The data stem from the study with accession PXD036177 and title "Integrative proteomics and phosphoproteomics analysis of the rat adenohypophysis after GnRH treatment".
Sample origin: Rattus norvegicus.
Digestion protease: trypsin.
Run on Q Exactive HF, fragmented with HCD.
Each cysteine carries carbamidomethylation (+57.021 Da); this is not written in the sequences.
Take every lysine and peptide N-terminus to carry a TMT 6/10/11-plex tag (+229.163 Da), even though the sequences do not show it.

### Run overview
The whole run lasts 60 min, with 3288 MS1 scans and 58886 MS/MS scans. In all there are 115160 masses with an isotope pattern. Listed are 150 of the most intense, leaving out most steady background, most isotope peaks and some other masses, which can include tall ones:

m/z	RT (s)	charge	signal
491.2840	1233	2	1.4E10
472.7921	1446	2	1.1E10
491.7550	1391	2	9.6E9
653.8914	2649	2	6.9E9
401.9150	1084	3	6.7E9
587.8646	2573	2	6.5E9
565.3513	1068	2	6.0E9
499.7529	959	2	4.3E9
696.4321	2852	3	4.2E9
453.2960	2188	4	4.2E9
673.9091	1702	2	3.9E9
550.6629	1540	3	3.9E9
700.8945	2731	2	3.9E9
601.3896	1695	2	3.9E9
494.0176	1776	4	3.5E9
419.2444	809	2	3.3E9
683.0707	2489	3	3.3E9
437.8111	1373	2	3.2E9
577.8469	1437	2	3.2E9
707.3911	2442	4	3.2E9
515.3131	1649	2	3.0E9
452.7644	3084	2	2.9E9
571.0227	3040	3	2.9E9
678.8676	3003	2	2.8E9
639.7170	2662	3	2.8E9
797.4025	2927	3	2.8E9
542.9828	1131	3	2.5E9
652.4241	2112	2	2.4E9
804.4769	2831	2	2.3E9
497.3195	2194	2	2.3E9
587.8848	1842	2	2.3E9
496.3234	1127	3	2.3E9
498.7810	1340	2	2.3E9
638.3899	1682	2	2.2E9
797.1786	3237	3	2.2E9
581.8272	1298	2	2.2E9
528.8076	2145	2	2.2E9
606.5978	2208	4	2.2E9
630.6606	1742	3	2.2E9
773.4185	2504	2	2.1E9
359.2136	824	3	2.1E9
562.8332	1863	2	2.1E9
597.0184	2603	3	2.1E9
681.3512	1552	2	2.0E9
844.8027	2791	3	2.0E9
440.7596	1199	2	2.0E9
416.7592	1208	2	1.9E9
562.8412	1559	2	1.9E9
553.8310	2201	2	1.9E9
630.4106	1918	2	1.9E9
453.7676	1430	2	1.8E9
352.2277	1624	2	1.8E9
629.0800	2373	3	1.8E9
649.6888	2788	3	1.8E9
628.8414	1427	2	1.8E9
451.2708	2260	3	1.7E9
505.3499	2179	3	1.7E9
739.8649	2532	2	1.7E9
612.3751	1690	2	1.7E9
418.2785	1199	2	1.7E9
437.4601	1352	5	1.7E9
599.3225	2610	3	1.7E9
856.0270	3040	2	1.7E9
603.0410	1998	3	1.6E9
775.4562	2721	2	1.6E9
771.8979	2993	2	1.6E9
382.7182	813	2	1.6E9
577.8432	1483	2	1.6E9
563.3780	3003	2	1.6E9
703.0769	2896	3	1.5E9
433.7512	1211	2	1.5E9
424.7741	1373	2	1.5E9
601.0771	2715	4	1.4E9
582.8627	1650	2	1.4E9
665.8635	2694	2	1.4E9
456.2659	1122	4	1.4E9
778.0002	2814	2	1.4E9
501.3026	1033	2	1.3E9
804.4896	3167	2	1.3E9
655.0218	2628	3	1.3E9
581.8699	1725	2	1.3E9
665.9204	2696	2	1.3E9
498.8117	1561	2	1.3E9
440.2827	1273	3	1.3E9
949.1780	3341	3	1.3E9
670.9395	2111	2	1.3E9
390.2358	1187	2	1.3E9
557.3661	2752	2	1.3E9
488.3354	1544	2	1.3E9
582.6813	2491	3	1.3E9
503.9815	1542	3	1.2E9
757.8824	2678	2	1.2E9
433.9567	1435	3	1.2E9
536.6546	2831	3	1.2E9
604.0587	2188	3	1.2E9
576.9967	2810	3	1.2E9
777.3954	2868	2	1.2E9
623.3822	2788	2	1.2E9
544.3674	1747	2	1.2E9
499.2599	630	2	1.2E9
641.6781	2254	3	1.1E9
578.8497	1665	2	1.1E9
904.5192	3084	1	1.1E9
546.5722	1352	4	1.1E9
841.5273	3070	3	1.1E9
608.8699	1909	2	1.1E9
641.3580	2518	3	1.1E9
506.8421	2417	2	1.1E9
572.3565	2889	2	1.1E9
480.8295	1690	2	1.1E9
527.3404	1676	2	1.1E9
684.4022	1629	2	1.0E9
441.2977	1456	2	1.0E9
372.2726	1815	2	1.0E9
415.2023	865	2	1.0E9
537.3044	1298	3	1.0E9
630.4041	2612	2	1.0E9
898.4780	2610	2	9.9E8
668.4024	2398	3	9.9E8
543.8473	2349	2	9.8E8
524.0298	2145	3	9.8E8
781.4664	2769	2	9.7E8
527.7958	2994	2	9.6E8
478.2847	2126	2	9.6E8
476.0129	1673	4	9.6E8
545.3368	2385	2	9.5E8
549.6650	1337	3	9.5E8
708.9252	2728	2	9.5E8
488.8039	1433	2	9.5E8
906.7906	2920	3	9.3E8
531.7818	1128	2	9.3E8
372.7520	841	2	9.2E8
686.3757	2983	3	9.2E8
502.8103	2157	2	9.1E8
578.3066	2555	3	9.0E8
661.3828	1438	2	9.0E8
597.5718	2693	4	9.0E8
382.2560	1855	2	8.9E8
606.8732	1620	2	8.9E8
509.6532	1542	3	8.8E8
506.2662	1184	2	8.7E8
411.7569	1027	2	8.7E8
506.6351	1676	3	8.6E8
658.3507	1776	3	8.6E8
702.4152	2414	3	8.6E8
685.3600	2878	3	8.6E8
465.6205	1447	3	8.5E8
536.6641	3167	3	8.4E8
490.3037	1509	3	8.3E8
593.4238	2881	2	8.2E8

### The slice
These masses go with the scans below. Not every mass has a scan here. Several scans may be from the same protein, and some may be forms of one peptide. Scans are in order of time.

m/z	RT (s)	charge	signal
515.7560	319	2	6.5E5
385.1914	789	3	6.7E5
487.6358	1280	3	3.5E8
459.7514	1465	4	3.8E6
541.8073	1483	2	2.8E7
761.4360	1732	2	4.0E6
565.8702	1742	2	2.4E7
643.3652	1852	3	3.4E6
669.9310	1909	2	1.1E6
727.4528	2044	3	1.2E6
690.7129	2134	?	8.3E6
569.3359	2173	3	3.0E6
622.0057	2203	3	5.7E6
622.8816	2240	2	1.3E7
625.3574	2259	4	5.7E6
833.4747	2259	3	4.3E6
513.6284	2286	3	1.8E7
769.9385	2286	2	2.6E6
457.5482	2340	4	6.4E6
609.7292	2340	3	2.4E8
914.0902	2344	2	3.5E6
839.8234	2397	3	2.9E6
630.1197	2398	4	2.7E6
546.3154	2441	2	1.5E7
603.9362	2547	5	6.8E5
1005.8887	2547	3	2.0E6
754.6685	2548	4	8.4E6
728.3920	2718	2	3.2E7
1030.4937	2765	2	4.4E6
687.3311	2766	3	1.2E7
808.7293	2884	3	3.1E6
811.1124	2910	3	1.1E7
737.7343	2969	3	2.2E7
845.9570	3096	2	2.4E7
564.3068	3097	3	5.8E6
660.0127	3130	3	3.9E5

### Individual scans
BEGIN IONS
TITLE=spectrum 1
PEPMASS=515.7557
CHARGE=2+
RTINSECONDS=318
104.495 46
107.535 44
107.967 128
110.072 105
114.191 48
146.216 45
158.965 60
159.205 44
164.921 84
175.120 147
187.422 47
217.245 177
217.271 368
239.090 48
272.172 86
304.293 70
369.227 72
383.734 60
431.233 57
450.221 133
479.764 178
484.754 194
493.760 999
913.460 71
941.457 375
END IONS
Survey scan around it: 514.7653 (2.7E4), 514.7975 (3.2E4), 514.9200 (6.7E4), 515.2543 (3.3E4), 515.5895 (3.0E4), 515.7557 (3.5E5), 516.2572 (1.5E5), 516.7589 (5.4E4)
Top hit: unidentified

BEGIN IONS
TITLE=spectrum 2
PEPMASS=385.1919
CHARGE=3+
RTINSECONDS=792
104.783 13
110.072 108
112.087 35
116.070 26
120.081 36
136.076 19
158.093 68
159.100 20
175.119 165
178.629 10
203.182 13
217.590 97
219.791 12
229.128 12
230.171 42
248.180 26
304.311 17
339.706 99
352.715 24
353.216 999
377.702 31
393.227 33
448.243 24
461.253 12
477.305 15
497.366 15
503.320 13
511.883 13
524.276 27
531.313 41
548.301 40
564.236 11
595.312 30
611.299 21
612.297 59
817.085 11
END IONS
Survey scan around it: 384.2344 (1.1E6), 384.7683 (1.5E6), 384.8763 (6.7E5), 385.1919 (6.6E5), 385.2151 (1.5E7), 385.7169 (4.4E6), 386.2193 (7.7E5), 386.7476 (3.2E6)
Top hit: not identified

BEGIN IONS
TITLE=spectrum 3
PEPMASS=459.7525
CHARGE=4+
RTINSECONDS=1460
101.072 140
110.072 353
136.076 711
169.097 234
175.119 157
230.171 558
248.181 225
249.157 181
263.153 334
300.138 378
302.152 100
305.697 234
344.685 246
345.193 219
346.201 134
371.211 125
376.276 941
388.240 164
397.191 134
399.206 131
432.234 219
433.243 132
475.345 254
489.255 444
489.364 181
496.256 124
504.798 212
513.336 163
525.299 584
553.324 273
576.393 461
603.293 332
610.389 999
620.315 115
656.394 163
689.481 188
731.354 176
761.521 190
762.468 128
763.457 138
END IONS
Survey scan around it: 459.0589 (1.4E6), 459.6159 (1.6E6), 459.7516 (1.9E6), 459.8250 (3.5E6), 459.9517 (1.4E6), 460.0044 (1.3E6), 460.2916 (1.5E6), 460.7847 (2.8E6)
Top hit: DSGNQPPAMVPHK 99%
What each peak is:
ion	m/z
y3	610.389
y1	376.276
intact tag	230.171
b3	489.255
internal PAM	300.138
imm. H	110.072
b4	603.293
y8++	553.324
internal PA	169.097
y3++	305.697
b2	432.234
y7++	504.798
b5	731.354
y2	513.336
imm. Q	101.072
internal PPAM	397.191
internal PAMV	399.206
internal PPAMV	496.256
internal AMV	302.152

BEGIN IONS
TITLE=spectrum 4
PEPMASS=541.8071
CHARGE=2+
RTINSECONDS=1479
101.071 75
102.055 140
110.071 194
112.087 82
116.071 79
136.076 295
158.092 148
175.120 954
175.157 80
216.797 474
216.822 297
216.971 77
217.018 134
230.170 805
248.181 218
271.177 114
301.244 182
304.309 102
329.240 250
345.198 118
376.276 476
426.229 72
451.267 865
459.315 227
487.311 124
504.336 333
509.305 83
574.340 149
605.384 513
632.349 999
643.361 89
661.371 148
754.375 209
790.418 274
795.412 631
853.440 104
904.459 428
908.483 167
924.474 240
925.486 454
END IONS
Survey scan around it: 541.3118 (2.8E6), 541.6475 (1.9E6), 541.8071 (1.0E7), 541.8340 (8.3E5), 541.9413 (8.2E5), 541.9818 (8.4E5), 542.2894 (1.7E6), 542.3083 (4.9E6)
Top hit: VTSDYIR 80%
What each peak is:
ion	m/z
b4	632.349
y1	175.120
y3	451.267
intact tag	230.170
b5	795.412
imm. Y	136.076
b1	329.240
y6	754.375
a1	301.244
y1-NH3	158.092
y2-NH3	271.177
imm. R-NH3	112.087

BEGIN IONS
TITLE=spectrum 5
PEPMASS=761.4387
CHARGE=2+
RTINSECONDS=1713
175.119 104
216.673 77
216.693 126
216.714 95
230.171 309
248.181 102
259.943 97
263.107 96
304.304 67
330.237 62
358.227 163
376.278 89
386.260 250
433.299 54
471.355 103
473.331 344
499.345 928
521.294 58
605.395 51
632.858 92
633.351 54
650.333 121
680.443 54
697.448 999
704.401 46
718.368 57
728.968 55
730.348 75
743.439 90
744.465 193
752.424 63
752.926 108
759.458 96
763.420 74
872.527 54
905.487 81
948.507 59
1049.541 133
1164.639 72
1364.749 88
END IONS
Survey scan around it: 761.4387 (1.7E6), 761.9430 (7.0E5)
Top hit: QYEINATPK 99%
What each peak is:
ion	m/z
y2	473.331
intact tag	230.171
b1	358.227
b7	1049.541
b3	650.333
precursor-NH3++	752.926
y5	759.458
y1	376.278
b4	763.420
y8	1164.639
precursor-H2O++	752.424
a1	330.237
b6	948.507
b2	521.294
y6	872.527

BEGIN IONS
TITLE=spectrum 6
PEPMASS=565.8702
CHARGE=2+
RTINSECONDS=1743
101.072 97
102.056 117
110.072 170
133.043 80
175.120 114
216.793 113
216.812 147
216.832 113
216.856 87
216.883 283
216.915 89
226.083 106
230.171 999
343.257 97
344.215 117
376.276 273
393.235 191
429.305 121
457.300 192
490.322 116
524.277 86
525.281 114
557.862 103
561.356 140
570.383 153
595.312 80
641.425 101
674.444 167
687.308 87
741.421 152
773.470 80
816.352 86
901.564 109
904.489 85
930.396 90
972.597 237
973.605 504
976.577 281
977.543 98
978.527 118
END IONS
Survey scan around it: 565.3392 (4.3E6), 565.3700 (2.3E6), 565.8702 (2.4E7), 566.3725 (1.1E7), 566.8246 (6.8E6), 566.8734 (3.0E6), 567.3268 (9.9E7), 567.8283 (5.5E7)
Top hit: GGILANK 99%
What each peak is:
ion	m/z
intact tag	230.171
y1	376.276
b3	457.300
y4	674.444
b4	570.383
y3	561.356
a3	429.305
b2	344.215
y2	490.322
b5	641.425

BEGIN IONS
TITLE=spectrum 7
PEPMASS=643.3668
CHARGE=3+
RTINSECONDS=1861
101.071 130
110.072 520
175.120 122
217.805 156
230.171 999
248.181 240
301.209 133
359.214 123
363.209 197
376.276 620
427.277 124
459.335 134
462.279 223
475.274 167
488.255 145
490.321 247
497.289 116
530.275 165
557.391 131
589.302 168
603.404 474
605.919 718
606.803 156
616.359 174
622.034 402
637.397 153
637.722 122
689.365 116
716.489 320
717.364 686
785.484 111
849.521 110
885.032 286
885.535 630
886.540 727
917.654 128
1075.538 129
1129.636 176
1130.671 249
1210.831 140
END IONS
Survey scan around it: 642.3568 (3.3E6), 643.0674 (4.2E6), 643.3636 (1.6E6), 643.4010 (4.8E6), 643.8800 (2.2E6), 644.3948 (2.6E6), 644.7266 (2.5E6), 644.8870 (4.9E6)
Top hit: AGM[Oxidation]ATAQAQHLLNK 90%
What each peak is:
ion	m/z
intact tag	230.171
y1	376.276
imm. H	110.072
y3	603.404
precursor-CH4SO+++	622.034
y4	716.489
y2	490.321
b10++	606.803
b1	301.209
imm. Q	101.071
b9	1075.538
y5++	427.277
Probable co-eluting peptide: EETQPPVALKK, 3+, precursor 643.07. Ions: b2 488.255, b3 589.302, b4 717.364, y4 917.654, y7 1210.831

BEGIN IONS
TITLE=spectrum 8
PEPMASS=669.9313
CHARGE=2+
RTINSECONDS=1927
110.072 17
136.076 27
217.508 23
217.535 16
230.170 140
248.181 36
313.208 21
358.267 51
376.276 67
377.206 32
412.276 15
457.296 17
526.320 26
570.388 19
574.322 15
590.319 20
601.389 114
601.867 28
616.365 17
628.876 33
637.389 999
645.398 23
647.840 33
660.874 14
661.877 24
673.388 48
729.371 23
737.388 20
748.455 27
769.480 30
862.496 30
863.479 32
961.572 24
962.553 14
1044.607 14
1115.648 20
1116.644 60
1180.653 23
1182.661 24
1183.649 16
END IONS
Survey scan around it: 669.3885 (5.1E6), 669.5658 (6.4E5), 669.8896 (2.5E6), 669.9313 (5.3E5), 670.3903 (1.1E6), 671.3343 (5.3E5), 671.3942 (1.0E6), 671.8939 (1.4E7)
Top hit: VQIPPAQK 90%
What each peak is:
ion	m/z
intact tag	230.170
y1	376.276
y1-H2O	358.267
y5	769.480
b3	570.388
b2	457.296
Probable co-eluting peptide: M[Oxidation]VNFPQK, 2+, precursor 669.39. Ions: b3 590.319, y3 601.389, b4 737.388, y4 748.455, y5 862.496, y6 961.572

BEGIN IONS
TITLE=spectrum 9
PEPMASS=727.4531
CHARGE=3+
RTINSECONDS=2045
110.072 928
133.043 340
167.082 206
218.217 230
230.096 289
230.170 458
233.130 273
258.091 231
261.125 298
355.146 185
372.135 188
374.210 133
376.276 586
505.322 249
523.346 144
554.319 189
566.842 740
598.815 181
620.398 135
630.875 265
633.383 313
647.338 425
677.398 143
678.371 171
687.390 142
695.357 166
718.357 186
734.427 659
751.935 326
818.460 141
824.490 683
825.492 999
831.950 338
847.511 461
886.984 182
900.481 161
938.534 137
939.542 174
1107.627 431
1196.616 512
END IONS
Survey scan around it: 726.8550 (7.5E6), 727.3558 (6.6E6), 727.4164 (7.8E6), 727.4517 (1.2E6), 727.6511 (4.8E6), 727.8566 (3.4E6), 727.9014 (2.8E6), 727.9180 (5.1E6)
Top hit: KQSNPLLIHVDTK 60%; or VPPVPPNVAFKAEK 5%
The evidence is split between these peptides.
What each peak is for the leading candidate:
ion	m/z
imm. H	110.072
y1	376.276
intact tag	230.170
b7++	620.398

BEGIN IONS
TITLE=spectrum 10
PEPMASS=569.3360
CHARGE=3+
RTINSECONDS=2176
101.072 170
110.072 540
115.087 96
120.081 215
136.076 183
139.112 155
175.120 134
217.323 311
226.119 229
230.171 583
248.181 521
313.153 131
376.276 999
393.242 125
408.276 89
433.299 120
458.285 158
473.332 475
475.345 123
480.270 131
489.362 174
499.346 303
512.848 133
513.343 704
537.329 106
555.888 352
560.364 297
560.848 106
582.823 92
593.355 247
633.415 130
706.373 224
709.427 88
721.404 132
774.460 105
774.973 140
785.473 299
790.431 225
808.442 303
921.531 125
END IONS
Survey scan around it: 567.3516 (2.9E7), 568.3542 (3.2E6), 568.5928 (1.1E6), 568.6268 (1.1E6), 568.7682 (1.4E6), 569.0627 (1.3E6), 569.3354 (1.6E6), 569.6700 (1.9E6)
Top hit: SYIQSLPQSPK 99%
What each peak is:
ion	m/z
y1	376.276
intact tag	230.171
y2	473.332
b5	808.442
y5	785.473
y3	560.364
b3	593.355
b5-H2O	790.431
imm. Y	136.076
imm. Q	101.072
b4	721.404
internal PQS	313.153
b2	480.270
b6	921.531
y5++	393.242

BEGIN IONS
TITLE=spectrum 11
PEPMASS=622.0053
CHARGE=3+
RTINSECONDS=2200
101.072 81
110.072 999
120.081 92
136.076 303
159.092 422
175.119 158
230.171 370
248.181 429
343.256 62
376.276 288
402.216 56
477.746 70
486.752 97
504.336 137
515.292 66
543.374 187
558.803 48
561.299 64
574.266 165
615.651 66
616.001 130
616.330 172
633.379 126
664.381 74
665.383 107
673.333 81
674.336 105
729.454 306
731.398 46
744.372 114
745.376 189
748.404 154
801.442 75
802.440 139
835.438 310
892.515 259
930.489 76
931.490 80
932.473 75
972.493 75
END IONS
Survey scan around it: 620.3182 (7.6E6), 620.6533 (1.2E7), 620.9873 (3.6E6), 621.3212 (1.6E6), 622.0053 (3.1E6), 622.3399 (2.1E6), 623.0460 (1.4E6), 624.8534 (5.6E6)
Top hit: LTVWYHSDEQK 99%
What each peak is:
ion	m/z
imm. H	110.072
imm. W	159.092
intact tag	230.171
y5	835.438
b4	729.454
imm. Y	136.076
y1	376.276
b5	892.515
b3	543.374
precursor-H2O+++ M+1	616.330
y4	748.404
y2	504.336
precursor-H2O+++	616.001
y3	633.379
y6++	486.752
imm. Q	101.072
y6	972.493
y6-H2O++	477.746
b6++	515.292
b1	343.256
b7++	558.803

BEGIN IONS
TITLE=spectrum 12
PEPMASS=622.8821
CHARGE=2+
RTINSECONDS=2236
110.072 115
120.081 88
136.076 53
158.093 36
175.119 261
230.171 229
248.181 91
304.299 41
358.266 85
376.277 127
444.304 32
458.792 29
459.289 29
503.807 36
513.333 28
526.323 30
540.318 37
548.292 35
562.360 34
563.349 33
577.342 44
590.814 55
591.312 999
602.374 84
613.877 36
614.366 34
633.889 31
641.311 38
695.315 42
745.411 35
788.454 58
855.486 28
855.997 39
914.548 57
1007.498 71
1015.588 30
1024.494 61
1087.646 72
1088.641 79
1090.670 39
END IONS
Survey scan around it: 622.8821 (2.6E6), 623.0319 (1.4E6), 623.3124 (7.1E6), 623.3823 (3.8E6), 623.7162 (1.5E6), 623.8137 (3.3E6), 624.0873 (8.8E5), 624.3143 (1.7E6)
Top hit: TLLNSVGVGR 90%
What each peak is:
ion	m/z
y1	175.119
intact tag	230.171
b7	914.548
y1-NH3	158.093
precursor-H2O++	613.877
precursor-NH3++	614.366
b2	444.304

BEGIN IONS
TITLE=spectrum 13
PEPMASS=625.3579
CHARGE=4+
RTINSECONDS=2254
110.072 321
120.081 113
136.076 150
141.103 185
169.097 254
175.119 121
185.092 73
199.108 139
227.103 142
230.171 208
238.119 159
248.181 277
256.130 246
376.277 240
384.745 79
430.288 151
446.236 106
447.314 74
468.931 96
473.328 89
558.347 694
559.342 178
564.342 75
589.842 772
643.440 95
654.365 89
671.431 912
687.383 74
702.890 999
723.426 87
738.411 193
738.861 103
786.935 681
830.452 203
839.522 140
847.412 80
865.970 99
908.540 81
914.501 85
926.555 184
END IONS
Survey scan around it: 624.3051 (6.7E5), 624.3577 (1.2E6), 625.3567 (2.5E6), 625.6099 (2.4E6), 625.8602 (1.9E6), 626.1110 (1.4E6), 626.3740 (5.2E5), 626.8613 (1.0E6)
Top hit: SLQLPASPAPEPSTRPTYK 99%
What each peak is:
ion	m/z
y10++	702.890
b4	671.431
y8++	589.842
b3	558.347
y12++	786.935
internal PA	169.097
internal PAS	256.130
y1	376.277
intact tag	230.171
y13++	830.452
y11++	738.411
internal PA-CO	141.103
b7	926.555
internal PAS-H2O	238.119
b2	430.288
imm. Y	136.076
internal PE	227.103
b6	839.522
internal PT	199.108
y14++	865.970
y10+++	468.931
a4	643.440
y9++	654.365
y15++	914.501
b7-H2O	908.540
internal SP	185.092

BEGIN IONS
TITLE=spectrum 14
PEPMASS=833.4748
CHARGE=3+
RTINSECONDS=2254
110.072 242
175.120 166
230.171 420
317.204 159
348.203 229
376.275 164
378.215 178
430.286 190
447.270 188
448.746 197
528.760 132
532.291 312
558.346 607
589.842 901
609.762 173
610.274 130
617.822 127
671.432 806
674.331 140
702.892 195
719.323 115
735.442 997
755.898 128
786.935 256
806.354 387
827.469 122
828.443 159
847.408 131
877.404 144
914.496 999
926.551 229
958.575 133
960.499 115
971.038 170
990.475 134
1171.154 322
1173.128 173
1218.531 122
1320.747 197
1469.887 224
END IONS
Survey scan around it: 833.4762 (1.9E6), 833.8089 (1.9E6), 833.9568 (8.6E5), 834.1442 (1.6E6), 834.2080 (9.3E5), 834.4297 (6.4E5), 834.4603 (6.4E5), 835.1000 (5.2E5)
The same neutral mass as scan 13, in a different charge state and at about the same time. Recurring here: that scan's b3, b4, b7, y1, y8++, y10++, y12++ and y15++.
Top hit: SLQLPASPAPEPSTRPTYK 99%
What each peak is:
ion	m/z
y15++	914.496
y8++	589.842
b4	671.432
b3	558.346
intact tag	230.171
y12++	786.935
b7	926.551
b11	1320.747
y10++	702.892
b2	430.286
y5++	447.270
y16++	971.038
y1	376.275
b1	317.204
precursor-H2O+++	827.469

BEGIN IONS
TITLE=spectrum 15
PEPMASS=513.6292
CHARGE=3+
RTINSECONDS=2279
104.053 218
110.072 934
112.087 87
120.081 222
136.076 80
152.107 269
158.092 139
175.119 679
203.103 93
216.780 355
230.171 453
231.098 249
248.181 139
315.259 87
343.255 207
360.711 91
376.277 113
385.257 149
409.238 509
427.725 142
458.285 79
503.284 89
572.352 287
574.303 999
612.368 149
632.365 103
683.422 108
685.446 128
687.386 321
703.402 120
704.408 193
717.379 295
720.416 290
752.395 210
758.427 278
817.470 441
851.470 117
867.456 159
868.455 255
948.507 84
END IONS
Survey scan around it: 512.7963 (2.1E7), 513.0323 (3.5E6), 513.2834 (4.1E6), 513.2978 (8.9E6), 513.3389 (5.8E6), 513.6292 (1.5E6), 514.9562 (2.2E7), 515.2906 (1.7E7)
Top hit: MAAVDHINAVLR 90%
What each peak is:
ion	m/z
imm. H	110.072
y1	175.119
intact tag	230.171
b5	717.379
y5	572.352
imm. M	104.053
b6++	427.725
y1-NH3	158.092
y6	685.446
b3	503.284
imm. R-NH3	112.087
Probable co-eluting peptide: AASDIAMTELPPTHPIR, 4+, precursor 513.03. Ions: y3 385.257, b4 574.303, b5 687.386, y6 720.416, b6 758.427, y7 817.470

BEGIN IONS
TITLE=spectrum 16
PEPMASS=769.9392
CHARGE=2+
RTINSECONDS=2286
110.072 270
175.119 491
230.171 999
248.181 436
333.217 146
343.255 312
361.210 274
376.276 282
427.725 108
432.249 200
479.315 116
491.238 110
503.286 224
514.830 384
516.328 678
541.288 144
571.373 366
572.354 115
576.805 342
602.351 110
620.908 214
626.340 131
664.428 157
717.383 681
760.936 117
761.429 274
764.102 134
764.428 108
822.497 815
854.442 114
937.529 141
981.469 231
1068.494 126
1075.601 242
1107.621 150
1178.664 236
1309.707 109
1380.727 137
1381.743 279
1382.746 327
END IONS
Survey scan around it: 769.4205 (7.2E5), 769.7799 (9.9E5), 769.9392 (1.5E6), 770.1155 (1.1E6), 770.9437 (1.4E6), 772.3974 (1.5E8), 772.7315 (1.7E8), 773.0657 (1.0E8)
Same neutral mass as scan 15, at another charge and at about the same time. Recurring here: that scan's b3, b5, b6++, y1 and y5.
Top hit: MAAVDHINAVLR 99%
What each peak is:
ion	m/z
intact tag	230.171
y7	822.497
b5	717.383
y1	175.119
b9++	576.805
precursor-NH3++	761.429
b1	361.210
imm. H	110.072
y11	1178.664
b3	503.286
b2	432.249
y10	1107.621
a1	333.217
b8++	541.288
y8	937.529
b10++	626.340
precursor-H2O++	760.936
y5	572.354
b6	854.442
b4	602.351
b6++	427.725

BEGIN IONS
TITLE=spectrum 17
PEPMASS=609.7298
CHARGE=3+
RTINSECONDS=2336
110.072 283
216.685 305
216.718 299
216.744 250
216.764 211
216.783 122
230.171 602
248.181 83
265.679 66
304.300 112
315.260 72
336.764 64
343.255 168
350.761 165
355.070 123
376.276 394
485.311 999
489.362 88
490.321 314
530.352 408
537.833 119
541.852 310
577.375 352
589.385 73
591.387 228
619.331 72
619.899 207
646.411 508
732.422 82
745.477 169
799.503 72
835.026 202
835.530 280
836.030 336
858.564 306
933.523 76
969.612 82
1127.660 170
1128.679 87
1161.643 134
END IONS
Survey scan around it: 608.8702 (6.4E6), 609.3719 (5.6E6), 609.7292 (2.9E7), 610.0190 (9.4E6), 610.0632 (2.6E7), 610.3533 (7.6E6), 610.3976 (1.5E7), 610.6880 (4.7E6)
Top hit: LKPGDLVGVNK 99%
What each peak is:
ion	m/z
b5++	485.311
intact tag	230.171
y4	646.411
y1	376.276
y2	490.321
b6++	541.852
y6	858.564
b7++	591.387
b8++	619.899
y9	1127.660
y5	745.477
b1	343.255
b2++	350.761
b5	969.612
y3	589.385
a1	315.260

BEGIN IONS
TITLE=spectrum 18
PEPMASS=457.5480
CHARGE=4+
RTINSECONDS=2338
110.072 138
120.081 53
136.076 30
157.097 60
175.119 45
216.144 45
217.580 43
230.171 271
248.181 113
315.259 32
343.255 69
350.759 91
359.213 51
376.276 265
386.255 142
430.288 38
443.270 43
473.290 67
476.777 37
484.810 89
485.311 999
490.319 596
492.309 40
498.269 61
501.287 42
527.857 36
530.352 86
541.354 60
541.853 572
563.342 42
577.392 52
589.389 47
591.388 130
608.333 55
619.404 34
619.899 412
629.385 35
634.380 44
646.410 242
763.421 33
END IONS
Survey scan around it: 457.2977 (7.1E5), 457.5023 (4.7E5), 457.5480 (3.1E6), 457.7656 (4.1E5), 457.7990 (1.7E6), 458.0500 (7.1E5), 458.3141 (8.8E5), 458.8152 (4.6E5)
The same neutral mass as scan 17, at another charge and at about the same time. Shared peaks include that scan's b5++, b6++, b7++, b8++, y1, y2, y3 and y4.
Top hit: LKPGDLVGVNK 99%
What each peak is:
ion	m/z
b5++	485.311
y2	490.319
b6++	541.853
b8++	619.899
intact tag	230.171
y1	376.276
y4	646.410
b7++	591.388
b2++	350.759
b1	343.255
y2-NH3	473.290
internal VG	157.097
y3	589.389
y4-NH3	629.385
a1	315.259
Probable co-eluting peptide: YVAAELGLDHPGK, 4+, precursor 457.77. Ions: y3 530.352, b3 563.342, b4 634.380, b5 763.421

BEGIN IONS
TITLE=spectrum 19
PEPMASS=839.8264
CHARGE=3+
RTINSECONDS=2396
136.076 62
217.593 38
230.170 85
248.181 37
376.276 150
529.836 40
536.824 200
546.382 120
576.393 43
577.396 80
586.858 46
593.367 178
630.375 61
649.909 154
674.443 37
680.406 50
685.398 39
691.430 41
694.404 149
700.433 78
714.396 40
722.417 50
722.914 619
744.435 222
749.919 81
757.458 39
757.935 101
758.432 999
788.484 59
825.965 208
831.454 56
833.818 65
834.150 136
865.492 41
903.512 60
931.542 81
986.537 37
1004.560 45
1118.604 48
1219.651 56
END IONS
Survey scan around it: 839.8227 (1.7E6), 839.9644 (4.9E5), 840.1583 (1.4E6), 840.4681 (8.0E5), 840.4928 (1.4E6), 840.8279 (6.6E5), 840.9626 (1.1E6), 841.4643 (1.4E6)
Top hit: KGGEIEILTNTDNQGIK 99%
What each peak is:
ion	m/z
b6++	536.824
b7++	593.367
b8++	649.909
y1	376.276
precursor-NH3+++	834.150
y3	546.382
intact tag	230.170
b9++	700.433
precursor-H2O+++	833.818
y6	903.512
y5	788.484
y9	1219.651
y8	1118.604
y7	1004.560
b9-H2O++	691.430
b12++	865.492
b10++	757.458
y4	674.443
b14++	986.537

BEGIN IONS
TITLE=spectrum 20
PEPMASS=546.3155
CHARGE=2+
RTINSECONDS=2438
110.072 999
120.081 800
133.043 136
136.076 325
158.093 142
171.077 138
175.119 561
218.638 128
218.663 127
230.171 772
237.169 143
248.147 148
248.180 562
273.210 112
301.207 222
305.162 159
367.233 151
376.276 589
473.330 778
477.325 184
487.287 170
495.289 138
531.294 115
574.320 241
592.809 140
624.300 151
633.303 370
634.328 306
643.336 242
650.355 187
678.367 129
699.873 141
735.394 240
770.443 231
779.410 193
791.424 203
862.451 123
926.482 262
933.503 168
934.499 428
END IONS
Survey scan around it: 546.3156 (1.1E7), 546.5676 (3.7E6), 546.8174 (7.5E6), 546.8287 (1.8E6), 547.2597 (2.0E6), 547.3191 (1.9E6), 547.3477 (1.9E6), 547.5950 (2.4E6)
Top hit: AWSPVFR 60%
What each peak is:
ion	m/z
imm. F	120.081
intact tag	230.171
y1	175.119
b3	574.320
b5	770.443
b1	301.207
y6	791.424
b2	487.287
y2-NH3	305.162
y1-NH3	158.093
a1	273.210

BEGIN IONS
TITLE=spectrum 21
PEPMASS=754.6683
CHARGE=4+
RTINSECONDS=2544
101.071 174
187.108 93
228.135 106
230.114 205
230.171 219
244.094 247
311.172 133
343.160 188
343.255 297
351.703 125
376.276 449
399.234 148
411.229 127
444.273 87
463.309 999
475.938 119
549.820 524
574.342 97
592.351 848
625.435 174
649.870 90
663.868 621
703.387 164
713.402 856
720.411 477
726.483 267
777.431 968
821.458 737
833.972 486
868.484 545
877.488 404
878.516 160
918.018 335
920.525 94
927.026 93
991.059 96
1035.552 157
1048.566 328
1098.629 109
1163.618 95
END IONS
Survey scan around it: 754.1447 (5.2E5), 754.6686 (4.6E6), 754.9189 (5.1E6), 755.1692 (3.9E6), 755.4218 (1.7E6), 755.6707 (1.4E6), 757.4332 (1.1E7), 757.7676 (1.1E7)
Top hit: GNKEPNPMVQLSVQDVTQESK 99%
What each peak is:
ion	m/z
y2	463.309
b10++	777.431
b9++	713.402
y3	592.351
y5	821.458
b8++	663.868
b12-H2O++	868.484
b6++	549.820
b11++	833.972
y4	720.411
y1	376.276
b12++	877.488
b13-H2O++	918.018
b15++	1048.566
internal QD	244.094
intact tag	230.171
internal TQ	230.114
internal VQD	343.160
imm. Q	101.071
y4-NH3	703.387
y7	1035.552
y5++	411.229
y4-H2O++	351.703
b6	1098.629
internal VQ	228.135
y3-H2O	574.342
b14++	991.059
y8	1163.618
y6	920.525
internal SV	187.108
b13++	927.026
b4++	444.273

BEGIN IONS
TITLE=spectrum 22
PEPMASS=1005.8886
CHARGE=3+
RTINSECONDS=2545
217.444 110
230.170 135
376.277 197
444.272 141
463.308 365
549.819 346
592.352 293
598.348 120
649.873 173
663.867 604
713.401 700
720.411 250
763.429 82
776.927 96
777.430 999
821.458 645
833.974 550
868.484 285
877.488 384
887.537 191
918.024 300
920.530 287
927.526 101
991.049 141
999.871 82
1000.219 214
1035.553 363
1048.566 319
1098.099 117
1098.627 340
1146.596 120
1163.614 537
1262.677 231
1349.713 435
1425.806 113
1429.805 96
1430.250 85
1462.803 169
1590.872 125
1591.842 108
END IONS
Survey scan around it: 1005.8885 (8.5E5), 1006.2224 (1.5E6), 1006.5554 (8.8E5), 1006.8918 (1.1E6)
Same neutral mass as scan 21, in a different charge state and at about the same time. Shared peaks include that scan's y1, y2, y3, y4, y5, y6, y7 and y8.
Top hit: GNKEPNPMVQLSVQDVTQESK 99%
What each peak is:
ion	m/z
b10++	777.430
b9++	713.401
y5	821.458
b8++	663.867
b11++	833.974
y8	1163.614
y10	1349.713
b12++	877.488
y2	463.308
y7	1035.553
b6++	549.819
b6	1098.627
b15++	1048.566
b13-H2O++	918.024
y3	592.352
y6	920.530
b12-H2O++	868.484
y4	720.411
y9	1262.677
precursor-NH3+++	1000.219
y1	376.277
b4	887.537
y11	1462.803
b4++	444.272
b14++	991.049
intact tag	230.170
b7++	598.348
y8-NH3	1146.596
b16++	1098.099
b9	1425.806

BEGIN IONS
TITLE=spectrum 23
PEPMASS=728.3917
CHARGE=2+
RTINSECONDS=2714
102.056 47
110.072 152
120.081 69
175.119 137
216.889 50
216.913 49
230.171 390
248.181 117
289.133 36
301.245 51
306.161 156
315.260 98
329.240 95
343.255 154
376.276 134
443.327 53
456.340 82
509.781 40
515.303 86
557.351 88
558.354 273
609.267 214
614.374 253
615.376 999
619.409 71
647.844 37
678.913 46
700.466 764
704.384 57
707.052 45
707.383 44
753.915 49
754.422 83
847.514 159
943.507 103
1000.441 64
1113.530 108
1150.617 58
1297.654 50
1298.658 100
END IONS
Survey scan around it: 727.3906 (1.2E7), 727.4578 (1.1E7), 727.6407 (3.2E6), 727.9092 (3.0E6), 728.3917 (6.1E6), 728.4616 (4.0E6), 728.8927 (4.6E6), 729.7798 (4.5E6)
Top hit: ILYLDSSEMR 99%
What each peak is:
ion	m/z
intact tag	230.171
y5	609.267
b5	847.514
y2	306.161
b1	343.255
y1	175.119
y9	1113.530
a1	315.260
b2	456.340
b3	619.409
y8	1000.441
b8	1150.617
imm. E	102.056
y2-NH3	289.133

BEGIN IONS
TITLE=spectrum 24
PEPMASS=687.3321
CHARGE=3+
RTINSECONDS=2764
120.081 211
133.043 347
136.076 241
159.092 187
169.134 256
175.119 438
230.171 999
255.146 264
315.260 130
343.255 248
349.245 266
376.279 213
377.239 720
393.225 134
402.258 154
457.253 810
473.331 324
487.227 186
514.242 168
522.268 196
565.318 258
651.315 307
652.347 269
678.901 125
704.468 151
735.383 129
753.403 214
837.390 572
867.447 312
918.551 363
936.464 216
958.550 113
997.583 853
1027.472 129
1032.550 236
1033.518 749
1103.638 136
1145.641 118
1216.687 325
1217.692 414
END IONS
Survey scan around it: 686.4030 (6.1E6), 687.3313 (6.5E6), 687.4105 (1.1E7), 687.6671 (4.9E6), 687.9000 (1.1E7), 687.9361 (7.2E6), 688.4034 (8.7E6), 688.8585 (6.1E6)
Top hit: ATYSTNCPVWEEAFR 99%
What each peak is:
ion	m/z
intact tag	230.171
y8	1033.518
y6	837.390
y1	175.119
imm. C(cam)	133.043
b6	867.447
y5	651.315
b4	652.347
b3	565.318
imm. Y	136.076
y7	936.464
b5	753.403
imm. F	120.081
y4	522.268
imm. W	159.092
b2	402.258
y3	393.225
b5-H2O	735.383
b7	1027.472

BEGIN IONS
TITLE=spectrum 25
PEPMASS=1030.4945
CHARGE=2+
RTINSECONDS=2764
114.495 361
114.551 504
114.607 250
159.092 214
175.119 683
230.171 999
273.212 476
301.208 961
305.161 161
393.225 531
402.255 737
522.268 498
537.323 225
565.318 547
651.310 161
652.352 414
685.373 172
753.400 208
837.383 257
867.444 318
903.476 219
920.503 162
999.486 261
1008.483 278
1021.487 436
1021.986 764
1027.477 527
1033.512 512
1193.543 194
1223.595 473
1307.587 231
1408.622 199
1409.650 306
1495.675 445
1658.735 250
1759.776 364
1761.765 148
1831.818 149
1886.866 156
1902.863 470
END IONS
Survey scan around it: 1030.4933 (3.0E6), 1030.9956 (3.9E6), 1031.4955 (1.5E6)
The same neutral mass as scan 24, in a different charge state and at about the same time. Recurring here: scan 24's b6, b7, y1, y3, y4, y5, y6 and y8.
Top hit: ATYSTNCPVWEEAFR 99%
What each peak is:
ion	m/z
intact tag	230.171
b1	301.208
precursor-NH3++	1021.986
b2	402.255
y1	175.119
b3	565.318
y3	393.225
b7	1027.477
y8	1033.512
y4	522.268
a1	273.212
b9	1223.595
y12	1495.675
precursor-H2O++	1021.487
b4	652.352
y14	1759.776
b6	867.444
y6	837.383
y13	1658.735
y10	1307.587
a3	537.323
imm. W	159.092
b5	753.400
y11	1408.622
y9	1193.543
y2-NH3	305.161
y5	651.310

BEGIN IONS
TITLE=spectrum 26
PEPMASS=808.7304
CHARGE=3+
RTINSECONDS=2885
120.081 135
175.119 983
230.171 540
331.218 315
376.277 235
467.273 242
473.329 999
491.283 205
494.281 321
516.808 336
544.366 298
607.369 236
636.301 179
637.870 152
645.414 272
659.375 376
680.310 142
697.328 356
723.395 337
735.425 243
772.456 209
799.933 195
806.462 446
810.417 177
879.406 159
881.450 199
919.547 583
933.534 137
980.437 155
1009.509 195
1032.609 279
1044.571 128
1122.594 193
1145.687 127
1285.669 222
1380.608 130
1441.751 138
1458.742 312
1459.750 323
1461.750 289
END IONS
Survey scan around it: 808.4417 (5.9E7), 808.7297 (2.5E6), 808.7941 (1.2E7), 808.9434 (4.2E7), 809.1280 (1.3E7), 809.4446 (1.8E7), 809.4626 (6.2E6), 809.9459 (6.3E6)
Top hit: NFPAIGGTGPTSDTGWGCMLR 90%
What each peak is:
ion	m/z
y1	175.119
intact tag	230.171
b4	659.375
b5	772.456
b2	491.283
y5	636.301
y7	879.406
y8	980.437
imm. F	120.081
y12	1380.608
b9	1044.571

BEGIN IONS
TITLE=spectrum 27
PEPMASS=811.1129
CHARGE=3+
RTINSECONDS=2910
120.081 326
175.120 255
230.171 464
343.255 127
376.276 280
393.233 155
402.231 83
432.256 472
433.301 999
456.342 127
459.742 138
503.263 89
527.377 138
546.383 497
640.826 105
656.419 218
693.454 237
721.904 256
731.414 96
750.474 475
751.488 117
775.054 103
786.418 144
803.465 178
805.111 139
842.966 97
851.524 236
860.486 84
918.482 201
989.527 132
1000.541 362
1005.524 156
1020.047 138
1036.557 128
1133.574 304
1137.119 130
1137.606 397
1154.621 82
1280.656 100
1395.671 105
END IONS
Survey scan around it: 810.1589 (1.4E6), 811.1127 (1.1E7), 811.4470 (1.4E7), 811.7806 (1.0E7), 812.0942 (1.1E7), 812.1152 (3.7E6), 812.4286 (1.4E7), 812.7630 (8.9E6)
Top hit: YSIFTEKDEILSDVASR 90%
What each peak is:
ion	m/z
y4	432.256
intact tag	230.171
b13++	1000.541
imm. F	120.081
b8++	721.904
y1	175.120
b1	393.233
b9++	786.418
precursor-H2O+++	805.111
y16++	1020.047
y9	989.527
b10++	842.966
y11++	731.414
y8	860.486
Probable co-eluting peptide: LLAEM[Oxidation]DSQFDSTTGFLGK, 3+, precursor 812.09. Ions: y1 376.276, y2 433.301, b2 456.342, b3 527.377, y3 546.383, b4 656.419, y4 693.454, y5 750.474, y6 851.524, b6 918.482, b8 1133.574, b10 1395.671

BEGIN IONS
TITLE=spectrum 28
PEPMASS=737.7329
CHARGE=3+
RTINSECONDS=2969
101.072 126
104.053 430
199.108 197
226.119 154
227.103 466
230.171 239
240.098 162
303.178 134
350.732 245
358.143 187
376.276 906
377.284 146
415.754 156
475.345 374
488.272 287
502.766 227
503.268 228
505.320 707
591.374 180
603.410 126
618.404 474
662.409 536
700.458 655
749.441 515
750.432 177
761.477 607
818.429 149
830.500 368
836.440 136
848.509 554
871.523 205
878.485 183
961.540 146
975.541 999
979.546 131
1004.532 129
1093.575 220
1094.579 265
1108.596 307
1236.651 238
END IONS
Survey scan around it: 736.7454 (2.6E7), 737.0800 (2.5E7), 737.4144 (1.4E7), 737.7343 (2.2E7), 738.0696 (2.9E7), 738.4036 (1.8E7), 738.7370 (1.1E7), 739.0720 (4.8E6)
Top hit: FLTAVSMEQPEMLEK 99%
What each peak is:
ion	m/z
y6	975.541
y1	376.276
y2	505.320
b5	761.477
b6	848.509
b4	662.409
y4	749.441
y3	618.404
internal PE	227.103
imm. M	104.053
b6-H2O	830.500
b8	1108.596
y6++	488.272
intact tag	230.171
b9	1236.651
internal PE-CO	199.108
internal PEM	358.143
y5	878.485
b3	591.374
internal QP	226.119
b7-H2O	961.540
b7	979.546
imm. Q	101.072

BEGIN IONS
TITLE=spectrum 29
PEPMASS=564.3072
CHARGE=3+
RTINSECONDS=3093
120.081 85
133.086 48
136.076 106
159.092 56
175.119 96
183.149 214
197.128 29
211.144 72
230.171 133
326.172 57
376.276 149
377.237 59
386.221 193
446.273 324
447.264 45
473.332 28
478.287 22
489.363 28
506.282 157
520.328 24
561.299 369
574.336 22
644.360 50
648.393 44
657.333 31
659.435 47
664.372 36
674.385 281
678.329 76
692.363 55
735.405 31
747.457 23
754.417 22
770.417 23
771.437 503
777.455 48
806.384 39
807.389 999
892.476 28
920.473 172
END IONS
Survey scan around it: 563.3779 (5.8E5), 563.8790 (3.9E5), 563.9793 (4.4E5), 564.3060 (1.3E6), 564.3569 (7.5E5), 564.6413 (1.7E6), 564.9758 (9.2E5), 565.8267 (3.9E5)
Top hit: FEWDLPLDGTLR 99%
What each peak is:
ion	m/z
b4	807.389
y7	771.437
y5	561.299
y4	446.273
y6	674.385
internal LP-CO	183.149
y7++	386.221
b5	920.473
b2	506.282
intact tag	230.171
y1	175.119
imm. F	120.081
internal LP	211.144
b1	377.237
internal DLP	326.172
imm. W	159.092
b3	692.363
a3	664.372
a5	892.476
a2	478.287
y7-NH3	754.417

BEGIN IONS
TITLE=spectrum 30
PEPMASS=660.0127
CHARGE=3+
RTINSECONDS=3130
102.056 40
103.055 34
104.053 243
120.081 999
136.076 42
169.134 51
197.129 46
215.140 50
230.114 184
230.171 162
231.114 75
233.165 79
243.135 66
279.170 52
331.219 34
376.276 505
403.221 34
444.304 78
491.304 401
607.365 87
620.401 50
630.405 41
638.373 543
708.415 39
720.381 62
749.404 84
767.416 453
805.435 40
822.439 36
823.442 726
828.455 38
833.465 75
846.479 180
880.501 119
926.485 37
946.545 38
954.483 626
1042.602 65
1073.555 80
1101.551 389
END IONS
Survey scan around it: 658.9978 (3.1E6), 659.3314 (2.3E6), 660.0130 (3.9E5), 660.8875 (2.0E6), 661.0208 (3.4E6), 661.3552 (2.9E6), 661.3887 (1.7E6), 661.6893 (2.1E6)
Top hit: TM[Oxidation]LELLNQLDGFQPN 35%
What each peak is:
ion	m/z
imm. F	120.081
imm. M	104.053
y2	230.114
intact tag	230.171
b5	833.465
b4	720.381
imm. E	102.056
b6	946.545
b1	331.219

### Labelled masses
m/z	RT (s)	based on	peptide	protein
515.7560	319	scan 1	not assigned	-
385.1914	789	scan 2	not assigned	-
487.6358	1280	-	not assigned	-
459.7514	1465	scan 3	DSGNQPPAMVPHK	Gstk1
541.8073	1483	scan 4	VTSDYIR (uncertain)	Iqgap2, if the peptide is right
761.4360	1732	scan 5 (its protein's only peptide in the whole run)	QYEINATPK	Fnbp4 (rests on one peptide)
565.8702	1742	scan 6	GGILANK	Prep
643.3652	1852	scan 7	AGM[Oxidation]ATAQAQHLLNK	Gstk1
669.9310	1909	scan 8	VQIPPAQK	Plekha6
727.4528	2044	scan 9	KQSNPLLIHVDTK (uncertain)	Prep, if the peptide is right
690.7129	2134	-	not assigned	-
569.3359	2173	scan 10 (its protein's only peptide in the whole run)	SYIQSLPQSPK	Mapk13 (rests on one peptide)
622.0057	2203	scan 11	LTVWYHSDEQK	Esyt1
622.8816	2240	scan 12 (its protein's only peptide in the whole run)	TLLNSVGVGR	Slc39a14 (rests on one peptide)
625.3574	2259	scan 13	SLQLPASPAPEPSTRPTYK	Plekha6
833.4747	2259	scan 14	SLQLPASPAPEPSTRPTYK	Plekha6
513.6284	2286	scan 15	MAAVDHINAVLR	Iqgap2
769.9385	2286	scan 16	MAAVDHINAVLR	Iqgap2
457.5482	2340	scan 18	LKPGDLVGVNK	Psmc3
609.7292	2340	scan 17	LKPGDLVGVNK	Psmc3
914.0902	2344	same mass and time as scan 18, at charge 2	LKPGDLVGVNK	Psmc3
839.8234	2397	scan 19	KGGEIEILTNTDNQGIK	Iqgap2
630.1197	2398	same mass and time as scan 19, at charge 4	KGGEIEILTNTDNQGIK	Iqgap2
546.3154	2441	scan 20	AWSPVFR (uncertain)	Eif2b5, if the peptide is right
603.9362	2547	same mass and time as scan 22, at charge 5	GNKEPNPMVQLSVQDVTQESK	Esyt1
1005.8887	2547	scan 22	GNKEPNPMVQLSVQDVTQESK	Esyt1
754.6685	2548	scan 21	GNKEPNPMVQLSVQDVTQESK	Esyt1
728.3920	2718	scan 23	ILYLDSSEMR	Esyt1
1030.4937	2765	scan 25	ATYSTNCPVWEEAFR	Esyt1
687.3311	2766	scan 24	ATYSTNCPVWEEAFR	Esyt1
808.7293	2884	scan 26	NFPAIGGTGPTSDTGWGCMLR	Atg4b
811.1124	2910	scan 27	YSIFTEKDEILSDVASR	Atg4b
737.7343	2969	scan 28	FLTAVSMEQPEMLEK	Gstk1
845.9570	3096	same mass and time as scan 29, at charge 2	FEWDLPLDGTLR	Esyt1
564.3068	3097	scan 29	FEWDLPLDGTLR	Esyt1
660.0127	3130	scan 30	TM[Oxidation]LELLNQLDGFQPN (only a guess)	Psmc3, if the peptide is right

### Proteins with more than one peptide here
- Scans 3, 7 and 28: 3 peptides of Glutathione S-transferase kappa 1 (Gstk1, P24473). These scans cover residues 50-62, 102-116 and 145-158 of its 226 residues.
- Scans 8, 13 and 14: 2 peptides of Pleckstrin homology domain containing A6 (Plekha6, A0A8I6AI30). These scans cover residues 159-166 and 965-983 of its 1171 residues.
- Scans 11, 21, 22, 23, 24, 25 and 29: 5 peptides of Extended synaptotagmin-1 (Esyt1, Q9Z1X1). These scans cover residues 487-522, 587-596, 961-971 and 1025-1036 of its 1088 residues.
- Scans 15, 16 and 19: 2 peptides of IQ motif containing GTPase activating protein 2 (Iqgap2, A0A8I6AM38). These scans cover residues 304-315 and 856-872 of its 1575 residues. Scan 4 may belong here too.
- Scans 26 and 27: 2 peptides of Cysteine protease ATG4B (Atg4b, A0A0G2QC33). These scans cover residues 33-49 and 57-77 of its 393 residues.